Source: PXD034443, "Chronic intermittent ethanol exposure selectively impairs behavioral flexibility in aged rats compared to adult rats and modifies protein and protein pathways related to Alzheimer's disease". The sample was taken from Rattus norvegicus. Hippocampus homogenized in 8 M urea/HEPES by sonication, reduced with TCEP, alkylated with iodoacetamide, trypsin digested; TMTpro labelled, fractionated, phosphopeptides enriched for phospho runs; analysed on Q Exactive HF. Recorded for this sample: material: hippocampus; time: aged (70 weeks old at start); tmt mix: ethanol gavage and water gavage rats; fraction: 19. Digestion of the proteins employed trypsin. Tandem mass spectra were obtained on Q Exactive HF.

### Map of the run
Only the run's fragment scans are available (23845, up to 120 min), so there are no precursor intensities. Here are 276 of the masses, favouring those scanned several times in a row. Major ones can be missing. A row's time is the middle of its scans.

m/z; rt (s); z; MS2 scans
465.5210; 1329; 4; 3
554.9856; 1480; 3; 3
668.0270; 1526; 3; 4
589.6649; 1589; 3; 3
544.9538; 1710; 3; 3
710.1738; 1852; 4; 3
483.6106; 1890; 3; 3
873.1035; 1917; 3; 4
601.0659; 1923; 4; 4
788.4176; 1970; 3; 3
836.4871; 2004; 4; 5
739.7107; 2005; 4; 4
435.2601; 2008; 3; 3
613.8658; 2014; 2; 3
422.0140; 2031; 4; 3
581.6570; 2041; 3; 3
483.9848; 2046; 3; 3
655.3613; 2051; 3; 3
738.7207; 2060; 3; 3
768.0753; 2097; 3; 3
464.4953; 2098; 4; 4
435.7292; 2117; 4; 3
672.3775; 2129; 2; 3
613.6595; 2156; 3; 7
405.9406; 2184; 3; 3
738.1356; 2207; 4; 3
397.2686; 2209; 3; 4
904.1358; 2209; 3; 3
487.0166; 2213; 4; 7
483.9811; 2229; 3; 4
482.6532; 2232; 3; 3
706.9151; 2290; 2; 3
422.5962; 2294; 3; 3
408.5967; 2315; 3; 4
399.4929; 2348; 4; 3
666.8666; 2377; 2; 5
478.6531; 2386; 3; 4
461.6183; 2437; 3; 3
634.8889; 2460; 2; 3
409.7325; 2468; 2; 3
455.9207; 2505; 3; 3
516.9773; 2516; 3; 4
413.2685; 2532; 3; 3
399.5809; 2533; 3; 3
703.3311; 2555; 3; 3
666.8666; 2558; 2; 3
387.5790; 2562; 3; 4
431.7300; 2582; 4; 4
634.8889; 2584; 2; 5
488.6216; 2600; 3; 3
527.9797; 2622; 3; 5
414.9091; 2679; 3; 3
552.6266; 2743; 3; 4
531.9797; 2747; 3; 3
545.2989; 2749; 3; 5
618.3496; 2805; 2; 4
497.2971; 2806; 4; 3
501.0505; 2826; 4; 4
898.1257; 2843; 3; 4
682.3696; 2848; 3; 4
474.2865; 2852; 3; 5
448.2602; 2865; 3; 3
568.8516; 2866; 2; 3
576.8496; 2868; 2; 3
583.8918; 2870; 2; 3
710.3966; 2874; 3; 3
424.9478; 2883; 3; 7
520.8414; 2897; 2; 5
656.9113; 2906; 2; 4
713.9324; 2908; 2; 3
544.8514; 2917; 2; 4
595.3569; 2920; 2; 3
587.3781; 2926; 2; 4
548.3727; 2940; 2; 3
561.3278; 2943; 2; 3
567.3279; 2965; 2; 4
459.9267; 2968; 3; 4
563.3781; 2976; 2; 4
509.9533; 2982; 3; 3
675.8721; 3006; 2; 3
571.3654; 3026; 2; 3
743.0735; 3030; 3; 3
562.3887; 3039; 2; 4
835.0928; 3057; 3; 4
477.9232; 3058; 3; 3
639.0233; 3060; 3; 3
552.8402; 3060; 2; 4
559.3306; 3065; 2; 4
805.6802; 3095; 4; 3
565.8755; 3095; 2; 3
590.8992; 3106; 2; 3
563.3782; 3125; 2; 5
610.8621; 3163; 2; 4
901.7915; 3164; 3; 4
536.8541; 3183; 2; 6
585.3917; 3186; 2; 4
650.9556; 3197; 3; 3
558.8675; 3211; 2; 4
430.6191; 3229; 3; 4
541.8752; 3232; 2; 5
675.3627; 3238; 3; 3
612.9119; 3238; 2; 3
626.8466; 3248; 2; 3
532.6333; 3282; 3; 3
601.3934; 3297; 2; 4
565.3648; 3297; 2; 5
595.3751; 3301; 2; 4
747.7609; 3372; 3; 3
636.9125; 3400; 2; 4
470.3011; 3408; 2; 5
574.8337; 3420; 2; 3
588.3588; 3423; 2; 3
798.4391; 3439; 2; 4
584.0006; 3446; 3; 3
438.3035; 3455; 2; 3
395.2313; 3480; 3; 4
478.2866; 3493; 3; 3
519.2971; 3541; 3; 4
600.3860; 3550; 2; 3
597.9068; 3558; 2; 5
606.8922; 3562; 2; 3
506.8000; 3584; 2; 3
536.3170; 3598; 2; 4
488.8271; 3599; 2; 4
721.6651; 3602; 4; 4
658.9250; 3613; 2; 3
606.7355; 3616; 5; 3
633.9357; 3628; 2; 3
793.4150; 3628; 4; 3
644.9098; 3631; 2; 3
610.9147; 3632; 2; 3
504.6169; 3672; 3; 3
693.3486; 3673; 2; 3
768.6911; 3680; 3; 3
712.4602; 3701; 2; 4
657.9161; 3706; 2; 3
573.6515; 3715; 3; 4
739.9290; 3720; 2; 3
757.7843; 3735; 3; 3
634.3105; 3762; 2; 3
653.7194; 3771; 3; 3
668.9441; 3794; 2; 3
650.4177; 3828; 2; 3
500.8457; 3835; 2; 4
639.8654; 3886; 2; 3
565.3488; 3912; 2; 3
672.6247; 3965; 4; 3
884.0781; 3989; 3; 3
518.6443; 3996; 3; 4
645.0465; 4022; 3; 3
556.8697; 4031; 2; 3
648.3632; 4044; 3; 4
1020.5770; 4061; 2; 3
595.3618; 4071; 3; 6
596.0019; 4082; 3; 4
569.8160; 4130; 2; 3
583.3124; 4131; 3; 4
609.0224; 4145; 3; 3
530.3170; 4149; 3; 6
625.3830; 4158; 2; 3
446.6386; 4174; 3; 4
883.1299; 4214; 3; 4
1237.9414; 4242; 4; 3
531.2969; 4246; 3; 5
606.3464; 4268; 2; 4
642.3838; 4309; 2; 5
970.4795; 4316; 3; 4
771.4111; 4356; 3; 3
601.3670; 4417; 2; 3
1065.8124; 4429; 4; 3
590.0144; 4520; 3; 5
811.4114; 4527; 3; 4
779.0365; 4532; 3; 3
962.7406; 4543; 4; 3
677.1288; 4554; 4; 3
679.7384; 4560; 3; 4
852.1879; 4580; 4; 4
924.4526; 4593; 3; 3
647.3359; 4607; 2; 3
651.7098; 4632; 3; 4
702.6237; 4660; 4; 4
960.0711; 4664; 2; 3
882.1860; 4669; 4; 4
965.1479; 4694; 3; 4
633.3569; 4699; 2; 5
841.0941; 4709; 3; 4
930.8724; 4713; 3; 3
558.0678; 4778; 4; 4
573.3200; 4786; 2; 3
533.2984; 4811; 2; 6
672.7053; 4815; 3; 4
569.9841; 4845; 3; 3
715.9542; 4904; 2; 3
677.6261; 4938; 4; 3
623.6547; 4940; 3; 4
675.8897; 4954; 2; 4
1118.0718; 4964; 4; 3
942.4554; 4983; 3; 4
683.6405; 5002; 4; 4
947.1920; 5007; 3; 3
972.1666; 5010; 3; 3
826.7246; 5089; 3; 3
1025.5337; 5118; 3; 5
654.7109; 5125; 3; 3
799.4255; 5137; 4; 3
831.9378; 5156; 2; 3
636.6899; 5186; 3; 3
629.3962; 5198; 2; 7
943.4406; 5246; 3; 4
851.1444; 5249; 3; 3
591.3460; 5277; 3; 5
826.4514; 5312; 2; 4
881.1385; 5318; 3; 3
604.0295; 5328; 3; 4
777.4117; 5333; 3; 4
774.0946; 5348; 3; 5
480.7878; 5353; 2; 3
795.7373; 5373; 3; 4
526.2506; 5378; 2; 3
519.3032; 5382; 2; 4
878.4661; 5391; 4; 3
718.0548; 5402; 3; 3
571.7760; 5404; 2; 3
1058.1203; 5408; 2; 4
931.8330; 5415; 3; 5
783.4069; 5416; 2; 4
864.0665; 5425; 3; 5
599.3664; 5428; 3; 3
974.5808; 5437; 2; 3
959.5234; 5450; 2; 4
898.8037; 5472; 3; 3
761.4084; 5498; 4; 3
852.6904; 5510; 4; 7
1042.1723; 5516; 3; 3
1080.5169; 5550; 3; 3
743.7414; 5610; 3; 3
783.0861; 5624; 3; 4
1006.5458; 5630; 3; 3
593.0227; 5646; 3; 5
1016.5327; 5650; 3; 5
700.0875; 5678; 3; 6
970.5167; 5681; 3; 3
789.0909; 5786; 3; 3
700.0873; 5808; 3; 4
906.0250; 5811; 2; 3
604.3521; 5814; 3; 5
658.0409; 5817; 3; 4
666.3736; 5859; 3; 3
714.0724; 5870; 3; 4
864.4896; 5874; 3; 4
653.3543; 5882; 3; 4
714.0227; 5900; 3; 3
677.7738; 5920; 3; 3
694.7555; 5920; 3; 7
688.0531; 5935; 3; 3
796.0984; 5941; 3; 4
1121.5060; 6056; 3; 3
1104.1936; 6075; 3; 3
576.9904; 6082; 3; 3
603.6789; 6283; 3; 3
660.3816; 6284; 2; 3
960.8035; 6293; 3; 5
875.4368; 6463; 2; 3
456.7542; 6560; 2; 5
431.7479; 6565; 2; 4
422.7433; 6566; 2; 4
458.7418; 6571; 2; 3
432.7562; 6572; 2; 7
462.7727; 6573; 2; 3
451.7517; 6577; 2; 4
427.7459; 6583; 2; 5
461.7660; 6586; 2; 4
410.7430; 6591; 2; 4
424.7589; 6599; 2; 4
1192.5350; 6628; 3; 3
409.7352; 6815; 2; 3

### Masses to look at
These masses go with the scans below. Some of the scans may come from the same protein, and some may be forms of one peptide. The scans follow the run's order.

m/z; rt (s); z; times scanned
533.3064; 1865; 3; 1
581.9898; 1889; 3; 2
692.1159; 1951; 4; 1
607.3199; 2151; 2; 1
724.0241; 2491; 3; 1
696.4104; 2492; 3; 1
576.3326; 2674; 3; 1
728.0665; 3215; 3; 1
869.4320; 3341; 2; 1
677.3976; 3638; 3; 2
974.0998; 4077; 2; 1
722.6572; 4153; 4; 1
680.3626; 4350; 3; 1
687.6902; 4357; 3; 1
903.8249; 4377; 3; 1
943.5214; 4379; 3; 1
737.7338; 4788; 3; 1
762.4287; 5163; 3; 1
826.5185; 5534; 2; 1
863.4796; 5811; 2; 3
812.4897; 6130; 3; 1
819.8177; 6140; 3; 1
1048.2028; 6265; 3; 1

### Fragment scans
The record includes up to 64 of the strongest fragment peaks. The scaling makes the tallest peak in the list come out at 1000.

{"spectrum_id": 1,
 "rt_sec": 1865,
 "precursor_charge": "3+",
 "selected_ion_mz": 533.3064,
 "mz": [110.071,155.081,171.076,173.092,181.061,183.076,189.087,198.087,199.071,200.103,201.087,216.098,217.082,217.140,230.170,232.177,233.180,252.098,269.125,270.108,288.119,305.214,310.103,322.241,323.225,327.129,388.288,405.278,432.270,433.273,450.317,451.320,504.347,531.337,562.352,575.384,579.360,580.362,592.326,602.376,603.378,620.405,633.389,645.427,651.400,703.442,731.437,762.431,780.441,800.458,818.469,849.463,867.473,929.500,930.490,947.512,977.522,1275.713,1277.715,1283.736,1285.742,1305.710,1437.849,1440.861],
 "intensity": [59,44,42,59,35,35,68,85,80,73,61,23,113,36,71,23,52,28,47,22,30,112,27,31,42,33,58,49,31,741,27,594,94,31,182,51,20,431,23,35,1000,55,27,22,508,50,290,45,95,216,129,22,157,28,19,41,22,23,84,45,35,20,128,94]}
Rank 1: [TMTpro]-QVAQSEAEK[TMTpro], secure
Fragment annotation:
451.320  y1 +K[TMTpro]
580.362  y2 +E
651.400  y3 +A
780.441  y4 +E
867.473  y5 +S
433.273  b1 +[TMTpro]-Q
603.378  b3 +VA
731.437  b4 +Q
818.469  b5 +S
947.512  b6 +E
562.352  y2-H2O
633.389  y3-H2O
762.431  y4-H2O
849.463  y5-H2O
977.522  y6-H2O
800.458  b5-H2O
929.500  b6-H2O
930.490  b6-NH3
405.278  a1
504.347  a2
575.384  a3
703.442  a4
173.092  EA-CO internal
183.076  EA-H2O internal
189.087  SE-CO internal
198.087  QS-H2O internal
199.071  SE-H2O internal
200.103  AQ internal
201.087  EA internal
216.098  QS internal
217.082  SE internal
270.108  SEA-H2O internal
288.119  SEA internal
305.214  intact tag

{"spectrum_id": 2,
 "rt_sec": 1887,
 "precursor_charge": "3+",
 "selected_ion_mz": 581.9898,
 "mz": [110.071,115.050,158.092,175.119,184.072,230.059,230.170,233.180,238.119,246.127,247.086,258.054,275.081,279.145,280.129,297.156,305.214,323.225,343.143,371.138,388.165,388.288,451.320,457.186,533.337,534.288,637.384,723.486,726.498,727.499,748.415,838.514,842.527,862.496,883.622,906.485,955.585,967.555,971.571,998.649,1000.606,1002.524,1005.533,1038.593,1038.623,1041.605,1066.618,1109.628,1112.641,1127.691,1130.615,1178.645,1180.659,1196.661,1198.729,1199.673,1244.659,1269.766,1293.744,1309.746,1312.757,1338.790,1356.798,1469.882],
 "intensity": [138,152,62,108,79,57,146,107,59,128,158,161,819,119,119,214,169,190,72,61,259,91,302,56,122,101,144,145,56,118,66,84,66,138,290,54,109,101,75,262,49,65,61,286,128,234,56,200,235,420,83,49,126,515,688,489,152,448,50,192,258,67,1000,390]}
Rank 1: NC[Carbamidomethyl]LSAAEDK[TMTpro]K[TMTpro], secure
Fragment annotation:
451.320  y1 +K[TMTpro]
883.622  y2 +K[TMTpro]
998.649  y3 +D
1127.691  y4 +E
1198.729  y5 +A
1269.766  y6 +A
1356.798  y7 +S
1469.882  y8 +L
275.081  b2 +NC[Carbamidomethyl]
388.165  b3 +L
1338.790  y7-H2O
258.054  b2-NH3
371.138  b3-NH3
457.186  b4-H2O
247.086  a2
748.415  AEDK[TMTpro] internal
305.214  intact tag

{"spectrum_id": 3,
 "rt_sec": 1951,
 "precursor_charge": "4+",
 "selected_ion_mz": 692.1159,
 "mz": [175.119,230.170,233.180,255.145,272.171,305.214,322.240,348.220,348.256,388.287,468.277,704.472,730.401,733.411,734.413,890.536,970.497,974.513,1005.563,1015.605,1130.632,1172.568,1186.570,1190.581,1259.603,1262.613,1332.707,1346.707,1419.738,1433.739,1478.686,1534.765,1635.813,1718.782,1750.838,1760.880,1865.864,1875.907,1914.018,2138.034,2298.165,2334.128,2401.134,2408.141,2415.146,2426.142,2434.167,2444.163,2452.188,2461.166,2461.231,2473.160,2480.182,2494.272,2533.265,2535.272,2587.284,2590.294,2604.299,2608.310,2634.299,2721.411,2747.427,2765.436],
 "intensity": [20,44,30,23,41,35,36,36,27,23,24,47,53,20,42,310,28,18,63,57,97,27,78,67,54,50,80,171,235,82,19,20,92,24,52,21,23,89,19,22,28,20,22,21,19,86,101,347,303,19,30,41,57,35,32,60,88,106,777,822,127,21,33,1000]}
Rank 1: [TMTpro]-YK[TMTpro]DDTDSPTEDGEK[TMTpro]PR, secure
Fragment annotation:
175.119  y1 +R
272.171  y2 +P
704.472  y3 +K[TMTpro]
890.536  y5 +GE
1005.563  y6 +D
1332.707  y9 +PTE
1419.738  y10 +S
1534.765  y11 +D
1635.813  y12 +T
1750.838  y13 +D
1865.864  y14 +D
2298.165  y15 +K[TMTpro]
468.277  b1 +[TMTpro]-Y
1015.605  b3 +K[TMTpro]D
1130.632  b4 +D
1346.707  b6 +TD
1433.739  b7 +S
1760.880  b10 +PTE
1875.907  b11 +D
2494.272  b14 +GEK[TMTpro]
255.145  y2-NH3
2765.436  precursor
305.214  intact tag

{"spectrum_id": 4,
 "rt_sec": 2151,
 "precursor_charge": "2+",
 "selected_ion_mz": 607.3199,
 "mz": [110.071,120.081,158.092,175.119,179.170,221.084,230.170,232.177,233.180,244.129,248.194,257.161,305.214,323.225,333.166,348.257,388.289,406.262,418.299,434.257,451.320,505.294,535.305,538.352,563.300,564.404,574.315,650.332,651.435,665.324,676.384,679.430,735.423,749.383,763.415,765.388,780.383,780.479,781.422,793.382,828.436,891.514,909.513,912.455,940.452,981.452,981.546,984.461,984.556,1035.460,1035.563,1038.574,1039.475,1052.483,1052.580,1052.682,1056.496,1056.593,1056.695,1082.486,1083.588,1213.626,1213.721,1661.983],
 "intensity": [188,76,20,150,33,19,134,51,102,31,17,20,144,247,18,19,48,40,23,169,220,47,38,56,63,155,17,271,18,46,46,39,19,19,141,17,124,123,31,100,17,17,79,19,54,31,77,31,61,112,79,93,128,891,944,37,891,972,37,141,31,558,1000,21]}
Rank 1: [TMTpro]-EAC[Carbamidomethyl]QFVR, probable
Fragment annotation:
175.119  y1 +R
780.383  y6
434.257  b1 +[TMTpro]-E
505.294  b2 +A
665.324  b3 +C[Carbamidomethyl]
793.382  b4 +Q
940.452  b5 +F
158.092  y1-NH3
257.161  y2-NH3
406.262  a1
765.388  a4
912.455  a5
1213.626  precursor
120.081  Imm-F
305.214  intact tag

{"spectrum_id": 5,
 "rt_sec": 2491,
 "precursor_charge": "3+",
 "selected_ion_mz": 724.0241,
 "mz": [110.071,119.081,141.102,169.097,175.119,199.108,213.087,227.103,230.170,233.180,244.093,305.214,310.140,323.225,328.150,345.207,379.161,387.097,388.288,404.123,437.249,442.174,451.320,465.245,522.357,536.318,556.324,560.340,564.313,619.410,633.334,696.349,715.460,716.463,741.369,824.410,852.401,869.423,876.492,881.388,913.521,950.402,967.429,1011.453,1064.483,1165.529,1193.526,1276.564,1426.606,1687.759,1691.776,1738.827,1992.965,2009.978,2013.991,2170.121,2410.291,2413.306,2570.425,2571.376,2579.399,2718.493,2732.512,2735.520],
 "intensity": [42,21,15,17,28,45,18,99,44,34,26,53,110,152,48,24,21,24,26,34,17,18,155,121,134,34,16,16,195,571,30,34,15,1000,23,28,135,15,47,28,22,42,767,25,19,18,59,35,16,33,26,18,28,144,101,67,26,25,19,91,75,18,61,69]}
Rank 1: [TMTpro]-C[Carbamidomethyl]VC[Carbamidomethyl]QDPETC[Carbamidomethyl]PPAK[TMTpro], secure
Fragment annotation:
451.320  y1 +K[TMTpro]
522.357  y2 +A
619.410  y3 +P
716.463  y4 +P
876.492  y5 +C[Carbamidomethyl]
465.245  b1 +[TMTpro]-C[Carbamidomethyl]
564.313  b2 +V
852.401  b4 +C[Carbamidomethyl]Q
967.429  b5 +D
1064.483  b6 +P
1193.526  b7 +E
950.402  b5-NH3
1276.564  b8-H2O
437.249  a1
536.318  a2
696.349  a3
824.410  a4
1165.529  a7
141.102  PA-CO internal
169.097  PA internal
199.108  PE-CO internal
213.087  DP internal
227.103  PE internal
244.093  QD internal
310.140  PET-H2O internal
328.150  PET internal
404.123  C[Carbamidomethyl]QD internal
305.214  intact tag

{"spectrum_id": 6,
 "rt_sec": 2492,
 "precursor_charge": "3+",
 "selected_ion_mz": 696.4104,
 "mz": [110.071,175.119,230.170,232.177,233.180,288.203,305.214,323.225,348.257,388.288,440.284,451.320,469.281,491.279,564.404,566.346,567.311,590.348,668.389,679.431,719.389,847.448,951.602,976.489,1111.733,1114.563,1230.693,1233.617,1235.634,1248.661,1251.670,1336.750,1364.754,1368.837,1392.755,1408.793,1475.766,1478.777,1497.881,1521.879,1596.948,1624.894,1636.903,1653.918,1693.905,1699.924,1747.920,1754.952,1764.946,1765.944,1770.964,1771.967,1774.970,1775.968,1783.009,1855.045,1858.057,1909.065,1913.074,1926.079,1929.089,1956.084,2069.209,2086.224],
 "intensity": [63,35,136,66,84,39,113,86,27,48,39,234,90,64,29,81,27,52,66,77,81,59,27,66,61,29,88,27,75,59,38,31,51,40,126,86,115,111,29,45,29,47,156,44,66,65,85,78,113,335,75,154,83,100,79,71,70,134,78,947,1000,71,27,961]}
Rank 1: [TMTpro]-GEVEQEK[TMTpro]LDK[TMTpro], secure
Fragment annotation:
451.320  y1 +K[TMTpro]
566.346  y2 +D
679.431  y3 +L
1111.733  y4 +K[TMTpro]
1368.837  y6 +QE
1497.881  y7 +E
1596.948  y8 +V
491.279  b2 +[TMTpro]-GE
590.348  b3 +V
719.389  b4 +E
847.448  b5 +Q
976.489  b6 +E
1408.793  b7 +K[TMTpro]
1521.879  b8 +L
1636.903  b9 +D
305.214  intact tag

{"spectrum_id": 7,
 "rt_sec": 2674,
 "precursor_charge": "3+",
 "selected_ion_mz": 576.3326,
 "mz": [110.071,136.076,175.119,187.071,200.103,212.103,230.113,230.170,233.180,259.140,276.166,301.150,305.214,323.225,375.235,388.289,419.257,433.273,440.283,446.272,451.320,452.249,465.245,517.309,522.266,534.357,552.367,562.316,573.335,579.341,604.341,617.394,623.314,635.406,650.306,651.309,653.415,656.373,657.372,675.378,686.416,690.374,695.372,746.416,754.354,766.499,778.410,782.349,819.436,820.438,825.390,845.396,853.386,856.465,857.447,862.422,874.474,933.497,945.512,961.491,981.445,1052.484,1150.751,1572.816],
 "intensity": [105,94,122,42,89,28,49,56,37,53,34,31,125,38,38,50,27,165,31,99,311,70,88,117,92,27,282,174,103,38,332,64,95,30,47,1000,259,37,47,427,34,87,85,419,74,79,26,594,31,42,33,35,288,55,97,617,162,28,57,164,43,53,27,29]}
Rank 1: [TMTpro]-QEQGDVLTTK[TMTpro], secure
Fragment annotation:
451.320  y1 +K[TMTpro]
552.367  y2 +T
653.415  y3 +T
766.499  y4 +L
433.273  b1 +[TMTpro]-Q
562.316  b2 +E
690.374  b3 +Q
862.422  b5 +GD
961.491  b6 +V
534.357  y2-H2O
635.406  y3-H2O
845.396  b5-NH3
933.497  a6
305.214  intact tag
Likely also present: [TMTpro]-C[Carbamidomethyl]GEMAQAASAAVTR, 3+, precursor 576.29. Ions: y1 175.119, y2 276.166, y3 375.235, y4 446.272, y5 517.309, b2 522.266, y6 604.341, b3 651.309, y7 675.378, y8 746.416, b4 782.349, b5 853.386, y9 874.474, y10 945.512, b6 981.445, b7 1052.484

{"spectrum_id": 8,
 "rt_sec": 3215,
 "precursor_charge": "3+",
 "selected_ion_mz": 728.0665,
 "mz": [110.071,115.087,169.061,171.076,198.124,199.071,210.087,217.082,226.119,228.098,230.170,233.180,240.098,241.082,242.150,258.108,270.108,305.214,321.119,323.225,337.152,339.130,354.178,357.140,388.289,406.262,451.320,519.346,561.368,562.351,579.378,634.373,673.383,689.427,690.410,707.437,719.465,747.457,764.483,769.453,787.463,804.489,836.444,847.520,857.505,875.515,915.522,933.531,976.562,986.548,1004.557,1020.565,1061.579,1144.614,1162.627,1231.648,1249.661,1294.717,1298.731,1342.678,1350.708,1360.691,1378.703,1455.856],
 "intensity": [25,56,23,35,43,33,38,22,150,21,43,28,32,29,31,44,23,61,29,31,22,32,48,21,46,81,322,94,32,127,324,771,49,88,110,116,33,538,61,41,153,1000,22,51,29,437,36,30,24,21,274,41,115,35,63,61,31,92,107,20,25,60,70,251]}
Rank 1: [TMTpro]-TLDLQEGTSEPQQK[TMTpro], secure
Fragment annotation:
451.320  y1 +K[TMTpro]
579.378  y2 +Q
707.437  y3 +Q
804.489  y4 +P
933.531  y5 +E
1020.565  y6 +S
406.262  b1 +[TMTpro]-T
519.346  b2 +L
634.373  b3 +D
747.457  b4 +L
875.515  b5 +Q
1004.557  b6 +E
1061.579  b7 +G
1162.627  b8 +T
1249.661  b9 +S
1378.703  b10 +E
561.368  y2-H2O
562.351  y2-NH3
689.427  y3-H2O
690.410  y3-NH3
787.463  y4-NH3
915.522  y5-H2O
857.505  b5-H2O
986.548  b6-H2O
1144.614  b8-H2O
1231.648  b9-H2O
1360.691  b10-H2O
719.465  a4
847.520  a5
976.562  a6
1350.708  a10
198.124  PQ-CO internal
199.071  SE-H2O internal
217.082  SE internal
226.119  PQ internal
240.098  QE-H2O internal
242.150  LQ internal
258.108  QE internal
354.178  PQQ internal
305.214  intact tag

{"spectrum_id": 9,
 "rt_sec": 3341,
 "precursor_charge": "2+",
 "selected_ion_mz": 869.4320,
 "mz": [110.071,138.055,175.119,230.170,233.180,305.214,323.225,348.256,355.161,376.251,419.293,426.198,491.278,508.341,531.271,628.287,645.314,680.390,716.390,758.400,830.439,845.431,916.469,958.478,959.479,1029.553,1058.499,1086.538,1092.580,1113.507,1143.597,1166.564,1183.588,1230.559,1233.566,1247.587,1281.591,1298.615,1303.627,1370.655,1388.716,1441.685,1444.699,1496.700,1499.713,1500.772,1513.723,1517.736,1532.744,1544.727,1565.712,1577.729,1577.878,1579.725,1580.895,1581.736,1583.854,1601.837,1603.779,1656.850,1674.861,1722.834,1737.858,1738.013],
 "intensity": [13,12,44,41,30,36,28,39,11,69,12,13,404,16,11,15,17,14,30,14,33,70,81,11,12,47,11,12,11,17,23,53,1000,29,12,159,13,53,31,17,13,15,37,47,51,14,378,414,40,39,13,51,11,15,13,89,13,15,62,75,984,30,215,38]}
Rank 1: [TMTpro]-ADPQEAINC[Carbamidomethyl]LM[Oxidation]R, secure
Fragment annotation:
175.119  y1 +R
1247.587  y10
376.251  b1 +[TMTpro]-A
491.278  b2 +D
716.390  b4 +PQ
845.431  b5 +E
916.469  b6 +A
1029.553  b7 +I
1143.597  b8 +N
1303.627  b9 +C[Carbamidomethyl]
531.271  y4-CH4SO
645.314  y5-CH4SO
758.400  y6-CH4SO
958.478  y8-CH4SO
1086.538  y9-CH4SO
1183.588  y10-CH4SO
1230.559  y10-NH3
1298.615  y11-CH4SO
348.256  a1
1737.858  precursor
305.214  intact tag
959.479  y8-CH4SO iso1

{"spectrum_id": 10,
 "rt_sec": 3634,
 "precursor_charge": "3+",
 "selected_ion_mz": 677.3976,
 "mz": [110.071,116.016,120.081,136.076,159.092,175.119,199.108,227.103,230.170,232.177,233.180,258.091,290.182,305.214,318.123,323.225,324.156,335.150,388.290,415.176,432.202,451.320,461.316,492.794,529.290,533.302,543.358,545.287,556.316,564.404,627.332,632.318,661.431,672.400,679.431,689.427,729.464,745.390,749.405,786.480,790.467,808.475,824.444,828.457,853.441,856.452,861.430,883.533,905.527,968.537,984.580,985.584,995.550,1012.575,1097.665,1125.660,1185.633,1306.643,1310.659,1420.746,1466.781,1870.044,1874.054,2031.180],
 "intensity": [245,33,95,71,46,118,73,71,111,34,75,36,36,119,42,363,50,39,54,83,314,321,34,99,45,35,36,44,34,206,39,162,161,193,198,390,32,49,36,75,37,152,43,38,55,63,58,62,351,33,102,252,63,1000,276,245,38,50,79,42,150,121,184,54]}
Rank 1: [TMTpro]-RVEPPELPEDLK[TMTpro], secure
Fragment annotation:
451.320  y1 +K[TMTpro]
564.404  y2 +L
679.431  y3 +D
808.475  y4 +E
905.527  y5 +P
461.316  b1 +[TMTpro]-R
689.427  b3 +VE
786.480  b4 +P
883.533  b5 +P
1012.575  b6 +E
1125.660  b7 +L
1466.781  b10 +PED
790.467  y4-H2O
543.358  b2-NH3
672.400  b3-NH3
995.550  b6-NH3
661.431  a3
984.580  a6
1097.665  a7
199.108  EP-CO internal
227.103  EP internal
324.156  EPP internal
305.214  intact tag

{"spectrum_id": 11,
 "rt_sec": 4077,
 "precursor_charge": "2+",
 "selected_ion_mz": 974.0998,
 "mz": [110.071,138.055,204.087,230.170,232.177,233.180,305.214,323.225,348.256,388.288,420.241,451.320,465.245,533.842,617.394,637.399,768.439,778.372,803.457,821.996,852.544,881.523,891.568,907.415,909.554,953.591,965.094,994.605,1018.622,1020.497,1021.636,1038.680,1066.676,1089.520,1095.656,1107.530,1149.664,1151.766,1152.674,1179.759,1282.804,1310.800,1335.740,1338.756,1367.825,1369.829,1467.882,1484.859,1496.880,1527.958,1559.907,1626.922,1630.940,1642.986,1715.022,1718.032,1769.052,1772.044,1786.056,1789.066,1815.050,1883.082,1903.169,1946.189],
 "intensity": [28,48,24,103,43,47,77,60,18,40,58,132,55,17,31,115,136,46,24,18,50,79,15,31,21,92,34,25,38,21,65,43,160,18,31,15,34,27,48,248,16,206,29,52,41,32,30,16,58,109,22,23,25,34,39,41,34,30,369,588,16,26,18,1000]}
Rank 1: [TMTpro]-DK[TMTpro]TIIMWK[TMTpro], secure
Fragment annotation:
451.320  y1 +K[TMTpro]
637.399  y2 +W
768.439  y3 +M
881.523  y4 +I
994.605  y5 +I
1095.656  y6 +T
1527.958  y7 +K[TMTpro]
420.241  b1 +[TMTpro]-D
852.544  b2 +K[TMTpro]
953.591  b3 +T
1066.676  b4 +I
533.842  b4^2
1179.759  b5 +I
1310.800  b6 +M
1496.880  b7 +W
1038.680  a4
1151.766  a5
1282.804  a6
965.094  precursor-H2O^2
305.214  intact tag

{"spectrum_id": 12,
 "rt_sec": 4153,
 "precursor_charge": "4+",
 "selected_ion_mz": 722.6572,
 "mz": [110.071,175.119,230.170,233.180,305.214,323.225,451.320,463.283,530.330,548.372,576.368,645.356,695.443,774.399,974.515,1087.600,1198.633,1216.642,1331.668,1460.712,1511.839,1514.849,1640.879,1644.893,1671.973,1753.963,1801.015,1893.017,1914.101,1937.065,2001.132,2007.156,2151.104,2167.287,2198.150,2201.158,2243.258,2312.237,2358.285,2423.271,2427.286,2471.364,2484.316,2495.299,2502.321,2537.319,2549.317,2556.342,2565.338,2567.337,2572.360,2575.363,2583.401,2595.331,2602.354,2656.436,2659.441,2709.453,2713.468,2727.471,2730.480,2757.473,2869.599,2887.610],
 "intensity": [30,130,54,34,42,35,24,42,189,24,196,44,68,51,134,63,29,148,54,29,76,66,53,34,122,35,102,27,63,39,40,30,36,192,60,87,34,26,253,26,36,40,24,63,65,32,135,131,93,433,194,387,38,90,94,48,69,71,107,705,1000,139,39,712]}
Rank 1: [TMTpro]-K[TMTpro]EEK[TMTpro]EDEISLEDLIER, secure
Fragment annotation:
175.119  y1 +R
530.330  y4 +LIE
645.356  y5 +D
774.399  y6 +E
974.515  y8 +SL
1087.600  y9 +I
1216.642  y10 +E
1331.668  y11 +D
1460.712  y12 +E
1893.017  y13 +K[TMTpro]
2151.104  y15 +EE
1671.973  b6
1801.015  b7 +E
1914.101  b8 +I
2001.132  b9 +S
2243.258  b11 +LE
2358.285  b12 +D
2471.364  b13 +L
1198.633  y10-H2O
2887.610  precursor
305.214  intact tag

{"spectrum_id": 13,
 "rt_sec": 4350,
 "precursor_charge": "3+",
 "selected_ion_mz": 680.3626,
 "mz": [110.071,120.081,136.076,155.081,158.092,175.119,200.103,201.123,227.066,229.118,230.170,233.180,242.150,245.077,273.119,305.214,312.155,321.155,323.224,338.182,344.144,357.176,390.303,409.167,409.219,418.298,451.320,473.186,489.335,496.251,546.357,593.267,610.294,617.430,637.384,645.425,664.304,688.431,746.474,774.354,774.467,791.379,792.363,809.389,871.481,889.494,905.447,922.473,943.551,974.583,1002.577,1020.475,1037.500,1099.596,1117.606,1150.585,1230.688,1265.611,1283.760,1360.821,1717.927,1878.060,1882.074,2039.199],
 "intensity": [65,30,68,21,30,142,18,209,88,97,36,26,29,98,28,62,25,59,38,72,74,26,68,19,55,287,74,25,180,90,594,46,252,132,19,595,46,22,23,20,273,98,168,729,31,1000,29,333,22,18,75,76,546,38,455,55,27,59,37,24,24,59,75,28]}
Rank 1: [TMTpro]-IAGVEDIDIQANSAYR, secure
Fragment annotation:
175.119  y1 +R
338.182  y2 +Y
409.219  y3 +A
496.251  y4 +S
610.294  y5 +N
809.389  y7 +QA
922.473  y8 +I
1037.500  y9 +D
1150.585  y10 +I
1265.611  y11 +D
418.298  b1 +[TMTpro]-I
489.335  b2 +A
546.357  b3 +G
645.425  b4 +V
774.467  b5 +E
889.494  b6 +D
1002.577  b7 +I
1117.606  b8 +D
1230.688  b9 +I
158.092  y1-NH3
321.155  y2-NH3
593.267  y5-NH3
664.304  y6-NH3
791.379  y7-H2O
792.363  y7-NH3
905.447  y8-NH3
1020.475  y9-NH3
871.481  b6-H2O
1099.596  b8-H2O
390.303  a1
617.430  a4
746.474  a5
974.583  a7
200.103  QA internal
201.123  VE-CO internal
227.066  ED-H2O internal
229.118  VE internal
242.150  IQ internal
245.077  ED internal
273.119  ANS internal
344.144  VED internal
357.176  DIQ internal
473.186  EDID internal
136.076  Imm-Y
305.214  intact tag

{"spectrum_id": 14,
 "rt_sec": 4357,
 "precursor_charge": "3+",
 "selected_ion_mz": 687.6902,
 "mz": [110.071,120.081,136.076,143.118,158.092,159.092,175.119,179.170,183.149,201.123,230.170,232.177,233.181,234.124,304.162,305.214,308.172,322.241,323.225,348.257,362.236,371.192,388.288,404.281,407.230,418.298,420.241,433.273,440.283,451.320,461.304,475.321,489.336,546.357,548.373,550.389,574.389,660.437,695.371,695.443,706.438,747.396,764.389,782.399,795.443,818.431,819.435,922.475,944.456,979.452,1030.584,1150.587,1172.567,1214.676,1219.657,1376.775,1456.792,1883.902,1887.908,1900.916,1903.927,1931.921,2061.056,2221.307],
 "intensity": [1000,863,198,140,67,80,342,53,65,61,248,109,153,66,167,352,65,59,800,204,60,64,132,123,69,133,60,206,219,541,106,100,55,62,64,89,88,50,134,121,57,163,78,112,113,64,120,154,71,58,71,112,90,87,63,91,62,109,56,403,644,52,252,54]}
Rank 1: [TMTpro]-IAGVEDIDIQANSAYR with a sodium ion in place of a proton (+21.982 Da) (unlocalised), uncertain
Fragment annotation:
175.119  y1 +R
922.475  y8
1172.567  y10 +ID[Cation:Na]
418.298  b1 +[TMTpro]-I
489.336  b2 +A
546.357  b3 +G
158.092  y1-NH3
2061.056  precursor
136.076  Imm-Y
305.214  intact tag

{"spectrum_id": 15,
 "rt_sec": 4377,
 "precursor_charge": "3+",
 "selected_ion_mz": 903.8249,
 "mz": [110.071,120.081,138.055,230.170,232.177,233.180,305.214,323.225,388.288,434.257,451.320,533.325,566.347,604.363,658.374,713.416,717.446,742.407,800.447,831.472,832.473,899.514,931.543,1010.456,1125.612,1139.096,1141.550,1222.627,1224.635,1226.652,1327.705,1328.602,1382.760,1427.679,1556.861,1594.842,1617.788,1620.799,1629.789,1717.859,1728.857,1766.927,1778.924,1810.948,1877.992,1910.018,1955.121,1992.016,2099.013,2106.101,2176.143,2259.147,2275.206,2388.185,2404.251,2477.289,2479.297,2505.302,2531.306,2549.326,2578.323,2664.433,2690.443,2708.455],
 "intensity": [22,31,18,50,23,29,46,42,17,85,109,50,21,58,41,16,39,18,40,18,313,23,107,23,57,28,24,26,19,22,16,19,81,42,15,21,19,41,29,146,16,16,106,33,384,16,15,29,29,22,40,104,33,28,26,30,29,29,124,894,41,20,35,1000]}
Rank 1: [TMTpro]-EVALDVPSPDRTPEVSFDK[TMTpro], secure
Fragment annotation:
451.320  y1 +K[TMTpro]
566.347  y2 +D
713.416  y3 +F
800.447  y4 +S
899.514  y5 +V
1125.612  y7 +PE
1226.652  y8 +T
1382.760  y9 +R
1594.842  y11 +PD
1778.924  y13 +PS
1877.992  y14 +V
2106.101  y16 +LD
434.257  b1 +[TMTpro]-E
533.325  b2 +V
604.363  b3 +A
717.446  b4 +L
832.473  b5 +D
931.543  b6 +V
1327.705  b10
742.407  b11^2 +R
1810.948  b14 +TPE
1910.018  b15 +V
2259.147  b18 +SFD
120.081  Imm-F
305.214  intact tag

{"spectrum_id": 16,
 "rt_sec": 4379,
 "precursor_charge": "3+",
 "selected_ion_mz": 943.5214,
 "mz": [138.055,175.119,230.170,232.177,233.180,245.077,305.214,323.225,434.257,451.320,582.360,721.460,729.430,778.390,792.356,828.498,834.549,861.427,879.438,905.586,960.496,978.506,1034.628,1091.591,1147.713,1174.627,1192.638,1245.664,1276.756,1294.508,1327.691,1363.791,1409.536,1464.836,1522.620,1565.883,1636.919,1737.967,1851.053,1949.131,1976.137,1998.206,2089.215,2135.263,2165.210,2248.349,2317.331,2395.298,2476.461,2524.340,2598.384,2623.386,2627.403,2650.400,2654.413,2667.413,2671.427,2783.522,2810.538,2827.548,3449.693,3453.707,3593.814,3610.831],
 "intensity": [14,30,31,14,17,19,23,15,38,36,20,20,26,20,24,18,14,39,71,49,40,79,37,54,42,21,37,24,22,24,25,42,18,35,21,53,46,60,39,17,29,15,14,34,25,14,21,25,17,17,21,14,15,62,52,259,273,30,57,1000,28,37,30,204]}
Rank 1: [TMTpro]-ETEGGTVLTATTSELEAINK[TMTpro]R, secure
Fragment annotation:
175.119  y1 +R
721.460  y3 +NK[TMTpro]
834.549  y4 +I
905.586  y5 +A
1034.628  y6 +E
1147.713  y7 +L
1276.756  y8 +E
1363.791  y9 +S
1464.836  y10 +T
1565.883  y11 +T
1636.919  y12 +A
1737.967  y13 +T
1851.053  y14 +L
2165.210  y18
2395.298  y20 +TE
434.257  b1 +[TMTpro]-E
778.390  b5
879.438  b6 +T
978.506  b7 +V
1091.591  b8 +L
1192.638  b9 +T
861.427  b6-H2O
960.496  b7-H2O
1174.627  b9-H2O
1245.664  b10-H2O
305.214  intact tag

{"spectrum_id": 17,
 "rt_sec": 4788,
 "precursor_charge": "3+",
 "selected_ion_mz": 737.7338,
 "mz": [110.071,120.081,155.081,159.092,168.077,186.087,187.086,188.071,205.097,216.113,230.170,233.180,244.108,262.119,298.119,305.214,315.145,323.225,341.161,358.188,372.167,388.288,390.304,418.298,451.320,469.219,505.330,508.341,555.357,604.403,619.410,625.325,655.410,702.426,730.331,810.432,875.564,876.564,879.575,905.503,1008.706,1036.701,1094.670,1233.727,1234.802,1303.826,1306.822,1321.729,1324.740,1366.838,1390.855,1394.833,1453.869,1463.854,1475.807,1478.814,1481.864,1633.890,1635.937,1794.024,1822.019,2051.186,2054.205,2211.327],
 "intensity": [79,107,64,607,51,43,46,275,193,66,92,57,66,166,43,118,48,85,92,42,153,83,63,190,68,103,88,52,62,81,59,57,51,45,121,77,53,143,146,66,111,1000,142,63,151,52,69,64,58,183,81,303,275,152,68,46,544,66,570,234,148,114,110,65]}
Rank 1: [TMTpro]-ISVK[TMTpro]PTC[Carbamidomethyl]SPGWQGW, secure
Fragment annotation:
205.097  y1 +W
262.119  y2 +G
730.331  y6
418.298  b1 +[TMTpro]-I
505.330  b2 +S
604.403  b3 +V
1036.701  b4 +K[TMTpro]
1234.802  b6 +PT
1394.833  b7 +C[Carbamidomethyl]
1481.864  b8 +S
1635.937  b10 +PG
1822.019  b11 +W
187.086  y1-H2O
244.108  y2-H2O
372.167  y3-H2O
1463.854  b8-H2O
390.304  a1
1008.706  a4
1366.838  a7
1453.869  a8
1794.024  a11
155.081  PG internal
186.087  QG internal
315.145  WQ internal
341.161  PGW internal
469.219  PGWQ internal
619.410  SVK[TMTpro] internal
159.092  Imm-W
305.214  intact tag

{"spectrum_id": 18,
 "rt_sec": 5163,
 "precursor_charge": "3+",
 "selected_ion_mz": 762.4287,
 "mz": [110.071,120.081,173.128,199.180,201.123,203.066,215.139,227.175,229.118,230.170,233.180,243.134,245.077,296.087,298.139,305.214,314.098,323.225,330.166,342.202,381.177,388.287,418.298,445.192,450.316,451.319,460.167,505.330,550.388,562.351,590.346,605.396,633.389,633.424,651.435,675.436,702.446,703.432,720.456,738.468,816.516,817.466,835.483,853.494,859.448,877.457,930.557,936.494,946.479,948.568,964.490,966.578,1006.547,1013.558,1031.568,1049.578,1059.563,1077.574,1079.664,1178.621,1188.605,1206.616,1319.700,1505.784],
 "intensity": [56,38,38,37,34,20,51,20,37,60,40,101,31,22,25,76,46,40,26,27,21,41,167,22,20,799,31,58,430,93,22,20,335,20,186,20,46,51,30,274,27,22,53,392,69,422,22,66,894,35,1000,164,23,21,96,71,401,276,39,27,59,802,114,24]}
Rank 1: [TMTpro]-ISGAEDSIEIIDSTVK[TMTpro], probable; alternatively [TMTpro]-ISGAEDSLEIIDSTVK[TMTpro], outside chance
I/L variants: identical fragment masses.
Fragment annotation (best match):
451.319  y1 +K[TMTpro]
550.388  y2 +V
651.435  y3 +T
738.468  y4 +S
853.494  y5 +D
966.578  y6 +I
1079.664  y7 +I
418.298  b1 +[TMTpro]-I
505.330  b2 +S
562.351  b3 +G
633.389  b4 +A
877.457  b6 +ED
964.490  b7 +S
1077.574  b8 +I
1206.616  b9 +E
1319.700  b10 +I
633.424  y3-H2O
720.456  y4-H2O
835.483  y5-H2O
948.568  y6-H2O
859.448  b6-H2O
946.479  b7-H2O
1059.563  b8-H2O
1188.605  b9-H2O
605.396  a4
936.494  a7
1049.578  a8
1178.621  a9
173.128  SI-CO internal
199.180  II-CO internal
201.123  SI internal
203.066  DS internal
215.139  IE-CO internal
227.175  II internal
229.118  ID internal
243.134  IE internal
245.077  ED internal
330.166  SIE internal
342.202  IID internal
445.192  EDSI internal
305.214  intact tag

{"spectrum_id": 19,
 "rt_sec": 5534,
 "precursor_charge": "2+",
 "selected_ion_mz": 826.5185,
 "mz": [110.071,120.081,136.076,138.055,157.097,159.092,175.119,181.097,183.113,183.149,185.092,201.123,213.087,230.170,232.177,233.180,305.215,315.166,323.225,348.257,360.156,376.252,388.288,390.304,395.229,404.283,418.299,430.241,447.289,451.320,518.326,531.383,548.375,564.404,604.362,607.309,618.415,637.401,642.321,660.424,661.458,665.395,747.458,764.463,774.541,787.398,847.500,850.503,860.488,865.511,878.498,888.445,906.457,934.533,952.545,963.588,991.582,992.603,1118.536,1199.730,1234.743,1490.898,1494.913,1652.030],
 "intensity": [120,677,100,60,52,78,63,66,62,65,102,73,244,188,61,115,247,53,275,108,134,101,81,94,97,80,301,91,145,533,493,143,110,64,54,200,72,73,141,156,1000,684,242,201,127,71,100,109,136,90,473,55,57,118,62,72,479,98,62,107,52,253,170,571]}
Rank 1: [TMTpro]-LLESMIPIK[TMTpro], secure
Fragment annotation:
451.320  y1 +K[TMTpro]
564.404  y2 +I
661.458  y3 +P
774.541  y4 +I
1234.743  y8
418.299  b1 +[TMTpro]-L
531.383  b2 +L
660.424  b3 +E
747.458  b4 +S
878.498  b5 +M
991.582  b6 +I
860.488  b5-H2O
390.304  a1
850.503  a5
963.588  a6
1652.030  precursor
305.215  intact tag

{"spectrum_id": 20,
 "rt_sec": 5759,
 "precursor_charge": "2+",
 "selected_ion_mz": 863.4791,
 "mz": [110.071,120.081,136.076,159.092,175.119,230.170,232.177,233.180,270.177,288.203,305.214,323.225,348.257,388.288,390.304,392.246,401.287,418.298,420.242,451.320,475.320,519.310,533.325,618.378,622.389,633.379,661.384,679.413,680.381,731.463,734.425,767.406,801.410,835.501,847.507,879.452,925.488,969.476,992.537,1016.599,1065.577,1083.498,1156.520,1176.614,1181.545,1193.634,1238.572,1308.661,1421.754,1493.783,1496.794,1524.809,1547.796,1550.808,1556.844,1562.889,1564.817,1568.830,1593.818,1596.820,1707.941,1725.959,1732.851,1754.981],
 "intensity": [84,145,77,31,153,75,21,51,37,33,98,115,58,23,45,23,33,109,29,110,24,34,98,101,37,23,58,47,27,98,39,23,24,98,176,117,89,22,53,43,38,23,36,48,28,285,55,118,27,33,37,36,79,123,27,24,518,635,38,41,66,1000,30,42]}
Rank 1: [TMTpro]-LDQW[Dioxidation]LTTMLLR, probable
Fragment annotation:
175.119  y1 +R
288.203  y2 +L
401.287  y3 +L
633.379  y5 +TM
734.425  y6 +T
847.507  y7 +L
1065.577  y8 +W[Dioxidation]
1193.634  y9 +Q
1308.661  y10 +D
418.298  b1 +[TMTpro]-L
533.325  b2 +D
661.384  b3 +Q
879.452  b4 +W[Dioxidation]
992.537  b5 +L
1176.614  b7-H2O
390.304  a1
1725.959  precursor
159.092  Imm-W
305.214  intact tag

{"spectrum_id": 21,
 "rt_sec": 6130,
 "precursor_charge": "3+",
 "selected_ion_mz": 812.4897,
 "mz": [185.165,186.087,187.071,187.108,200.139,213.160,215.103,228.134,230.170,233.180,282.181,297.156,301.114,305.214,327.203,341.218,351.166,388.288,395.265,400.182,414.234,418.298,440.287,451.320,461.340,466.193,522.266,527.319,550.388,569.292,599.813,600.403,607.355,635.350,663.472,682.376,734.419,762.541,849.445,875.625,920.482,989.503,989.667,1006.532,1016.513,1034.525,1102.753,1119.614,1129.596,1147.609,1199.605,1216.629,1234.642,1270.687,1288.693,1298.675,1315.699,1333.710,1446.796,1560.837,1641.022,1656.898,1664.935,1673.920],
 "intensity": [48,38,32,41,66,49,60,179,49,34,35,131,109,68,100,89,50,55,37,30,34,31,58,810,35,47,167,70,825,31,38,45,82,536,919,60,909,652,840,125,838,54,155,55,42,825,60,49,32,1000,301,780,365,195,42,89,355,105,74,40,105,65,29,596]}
Rank 1: [TMTpro]-GC[Carbamidomethyl]IVDANLSVLNLVIVK[TMTpro], secure
Fragment annotation:
451.320  y1 +K[TMTpro]
550.388  y2 +V
663.472  y3 +I
762.541  y4 +V
875.625  y5 +L
989.667  y6 +N
1102.753  y7 +L
522.266  b2 +[TMTpro]-GC[Carbamidomethyl]
635.350  b3 +I
734.419  b4 +V
849.445  b5 +D
920.482  b6 +A
1034.525  b7 +N
1147.609  b8 +L
1234.642  b9 +S
1333.710  b10 +V
1446.796  b11 +L
1560.837  b12 +N
1673.920  b13 +L
1016.513  b7-H2O
1129.596  b8-H2O
1216.629  b9-H2O
1315.699  b10-H2O
1656.898  b13-NH3
607.355  a3
1006.532  a7
1119.614  a8
185.165  IV-CO internal
186.087  AN internal
187.071  DA internal
187.108  SV internal
200.139  NL-CO internal
213.160  IV internal
215.103  VD internal
228.134  NL internal
301.114  DAN internal
327.203  VLN internal
341.218  LNL internal
400.182  VDAN internal
414.234  NLSV internal
440.287  VLNL internal
305.214  intact tag

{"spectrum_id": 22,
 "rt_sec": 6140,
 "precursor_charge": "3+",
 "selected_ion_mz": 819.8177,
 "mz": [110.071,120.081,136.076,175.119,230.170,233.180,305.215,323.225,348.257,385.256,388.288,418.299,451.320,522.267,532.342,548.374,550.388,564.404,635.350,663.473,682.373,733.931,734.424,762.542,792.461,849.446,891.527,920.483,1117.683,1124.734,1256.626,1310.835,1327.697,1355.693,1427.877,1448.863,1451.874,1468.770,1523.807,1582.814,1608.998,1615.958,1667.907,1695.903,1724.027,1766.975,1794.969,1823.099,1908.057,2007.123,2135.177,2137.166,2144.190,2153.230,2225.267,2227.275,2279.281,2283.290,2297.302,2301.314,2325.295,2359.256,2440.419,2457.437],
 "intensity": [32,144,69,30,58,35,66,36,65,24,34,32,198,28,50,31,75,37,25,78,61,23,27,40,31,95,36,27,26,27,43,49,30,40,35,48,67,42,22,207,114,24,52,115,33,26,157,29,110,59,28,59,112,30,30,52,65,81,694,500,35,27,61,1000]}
Rank 1: none found

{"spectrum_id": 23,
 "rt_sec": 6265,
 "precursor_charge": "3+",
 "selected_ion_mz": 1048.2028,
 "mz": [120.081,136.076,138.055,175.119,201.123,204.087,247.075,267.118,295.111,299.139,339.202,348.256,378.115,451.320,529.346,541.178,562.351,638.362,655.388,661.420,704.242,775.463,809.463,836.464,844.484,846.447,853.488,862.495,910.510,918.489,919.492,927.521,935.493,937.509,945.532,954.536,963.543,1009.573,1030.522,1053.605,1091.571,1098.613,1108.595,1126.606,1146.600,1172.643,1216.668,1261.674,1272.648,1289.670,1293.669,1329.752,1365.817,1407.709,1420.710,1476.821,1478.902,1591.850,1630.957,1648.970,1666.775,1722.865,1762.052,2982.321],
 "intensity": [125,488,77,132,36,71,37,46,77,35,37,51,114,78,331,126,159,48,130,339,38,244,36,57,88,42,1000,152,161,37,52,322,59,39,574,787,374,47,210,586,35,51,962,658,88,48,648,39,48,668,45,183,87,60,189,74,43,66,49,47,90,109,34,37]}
Rank 1: [TMTpro]-GSLVNSTYYMMDFLYVTPTPLQAAR, secure
Fragment annotation:
175.119  y1 +R
655.388  y6
853.488  y8 +PT
954.536  y9 +T
1053.605  y10 +V
1216.668  y11 +Y
1329.752  y12 +L
1476.821  y13 +F
1591.850  y14 +D
562.351  b3 +[TMTpro]-GSL
661.420  b4 +V
775.463  b5 +N
862.495  b6 +S
963.543  b7 +T
1126.606  b8 +Y
1289.670  b9 +Y
1420.710  b10 +M
1666.775  b12 +MD
638.362  y6-NH3
836.464  y8-NH3
937.509  y9-NH3
844.484  b6-H2O
945.532  b7-H2O
1108.595  b8-H2O
1272.648  b9-NH3
1098.613  a8
1261.674  a9
201.123  SL internal
247.075  MD internal
267.118  YM-CO internal
295.111  YM internal
339.202  PLQ internal
378.115  MMD internal
541.178  YMMD internal
120.081  Imm-F
136.076  Imm-Y

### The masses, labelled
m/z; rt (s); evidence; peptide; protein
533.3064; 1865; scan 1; [TMTpro]-QVAQSEAEK[TMTpro]; Zc3h15
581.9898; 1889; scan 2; NC[Carbamidomethyl]LSAAEDK[TMTpro]K[TMTpro]; Macroh2a2
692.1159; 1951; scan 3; [TMTpro]-YK[TMTpro]DDTDSPTEDGEK[TMTpro]PR; Mgrn1
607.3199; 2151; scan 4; [TMTpro]-EAC[Carbamidomethyl]QFVR; Cpt1c
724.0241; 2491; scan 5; [TMTpro]-C[Carbamidomethyl]VC[Carbamidomethyl]QDPETC[Carbamidomethyl]PPAK[TMTpro]; Sparcl1
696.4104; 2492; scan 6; [TMTpro]-GEVEQEK[TMTpro]LDK[TMTpro]; Atp2b4
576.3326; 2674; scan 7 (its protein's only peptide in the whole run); [TMTpro]-QEQGDVLTTK[TMTpro]; Sorcs2 (rests on one peptide)
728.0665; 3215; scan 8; [TMTpro]-TLDLQEGTSEPQQK[TMTpro]; Sparcl1
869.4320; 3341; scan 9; [TMTpro]-ADPQEAINC[Carbamidomethyl]LM[Oxidation]R; Napa
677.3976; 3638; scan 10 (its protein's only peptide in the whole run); [TMTpro]-RVEPPELPEDLK[TMTpro]; Them6 (rests on one peptide)
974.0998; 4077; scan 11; [TMTpro]-DK[TMTpro]TIIMWK[TMTpro]; Rack1
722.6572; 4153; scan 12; [TMTpro]-K[TMTpro]EEK[TMTpro]EDEISLEDLIER; Zc3h15
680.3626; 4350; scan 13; [TMTpro]-IAGVEDIDIQANSAYR; Mgrn1
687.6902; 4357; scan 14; [TMTpro]-IAGVEDIDIQANSAYR with a sodium ion in place of a proton (+21.982 Da) (unlocalised) (only a guess); Mgrn1, if the peptide is right
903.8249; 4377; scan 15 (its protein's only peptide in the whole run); [TMTpro]-EVALDVPSPDRTPEVSFDK[TMTpro]; Ndufaf1 (rests on one peptide)
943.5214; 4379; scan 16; [TMTpro]-ETEGGTVLTATTSELEAINK[TMTpro]R; Smc3 (or a close relative)
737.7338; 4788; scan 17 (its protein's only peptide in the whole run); [TMTpro]-ISVK[TMTpro]PTC[Carbamidomethyl]SPGWQGW; Clstn1 (rests on one peptide)
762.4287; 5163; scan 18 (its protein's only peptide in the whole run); [TMTpro]-ISGAEDSIEIIDSTVK[TMTpro]; LINE-1 retrotransposable element ORF1 protein (Q6TXE2) (rests on one peptide)
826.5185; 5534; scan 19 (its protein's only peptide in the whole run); [TMTpro]-LLESMIPIK[TMTpro]; Yipf3 (rests on one peptide)
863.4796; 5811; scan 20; [TMTpro]-LDQW[Dioxidation]LTTMLLR; Napa (or a close relative)
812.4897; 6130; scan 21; [TMTpro]-GC[Carbamidomethyl]IVDANLSVLNLVIVK[TMTpro]; Rps6
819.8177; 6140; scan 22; unknown; -
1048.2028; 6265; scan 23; [TMTpro]-GSLVNSTYYMMDFLYVTPTPLQAAR; Cpt1c

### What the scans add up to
- Scans 1 and 12: 2 peptides of Zinc finger CCCH domain-containing protein 15 (Zc3h15, Q6U6G5). These scans cover residues 59-67 and 223-238 of its 426 residues.
- Scans 3 and 13: 2 peptides of E3 ubiquitin-protein ligase MGRN1 (Mgrn1, Q5XIQ4). These scans cover residues 9-24 and 101-116 of its 533 residues. Scan 14 may belong here too.
- Scans 4 and 23: 2 peptides of Palmitoyl thioesterase CPT1C (Cpt1c, F1LN46). These scans cover residues 246-270 and 607-613 of its 801 residues.
- Scans 5 and 8: 2 peptides of SPARC-like protein 1 (Sparcl1, P24054). These scans cover residues 107-120 and 424-436 of its 634 residues.
- Scans 9 and 20: 2 peptides of Alpha-soluble NSF attachment protein (Napa, P54921). These scans cover residues 95-106 and 272-282 of its 295 residues. 1 of the peptides could also come from a close relative.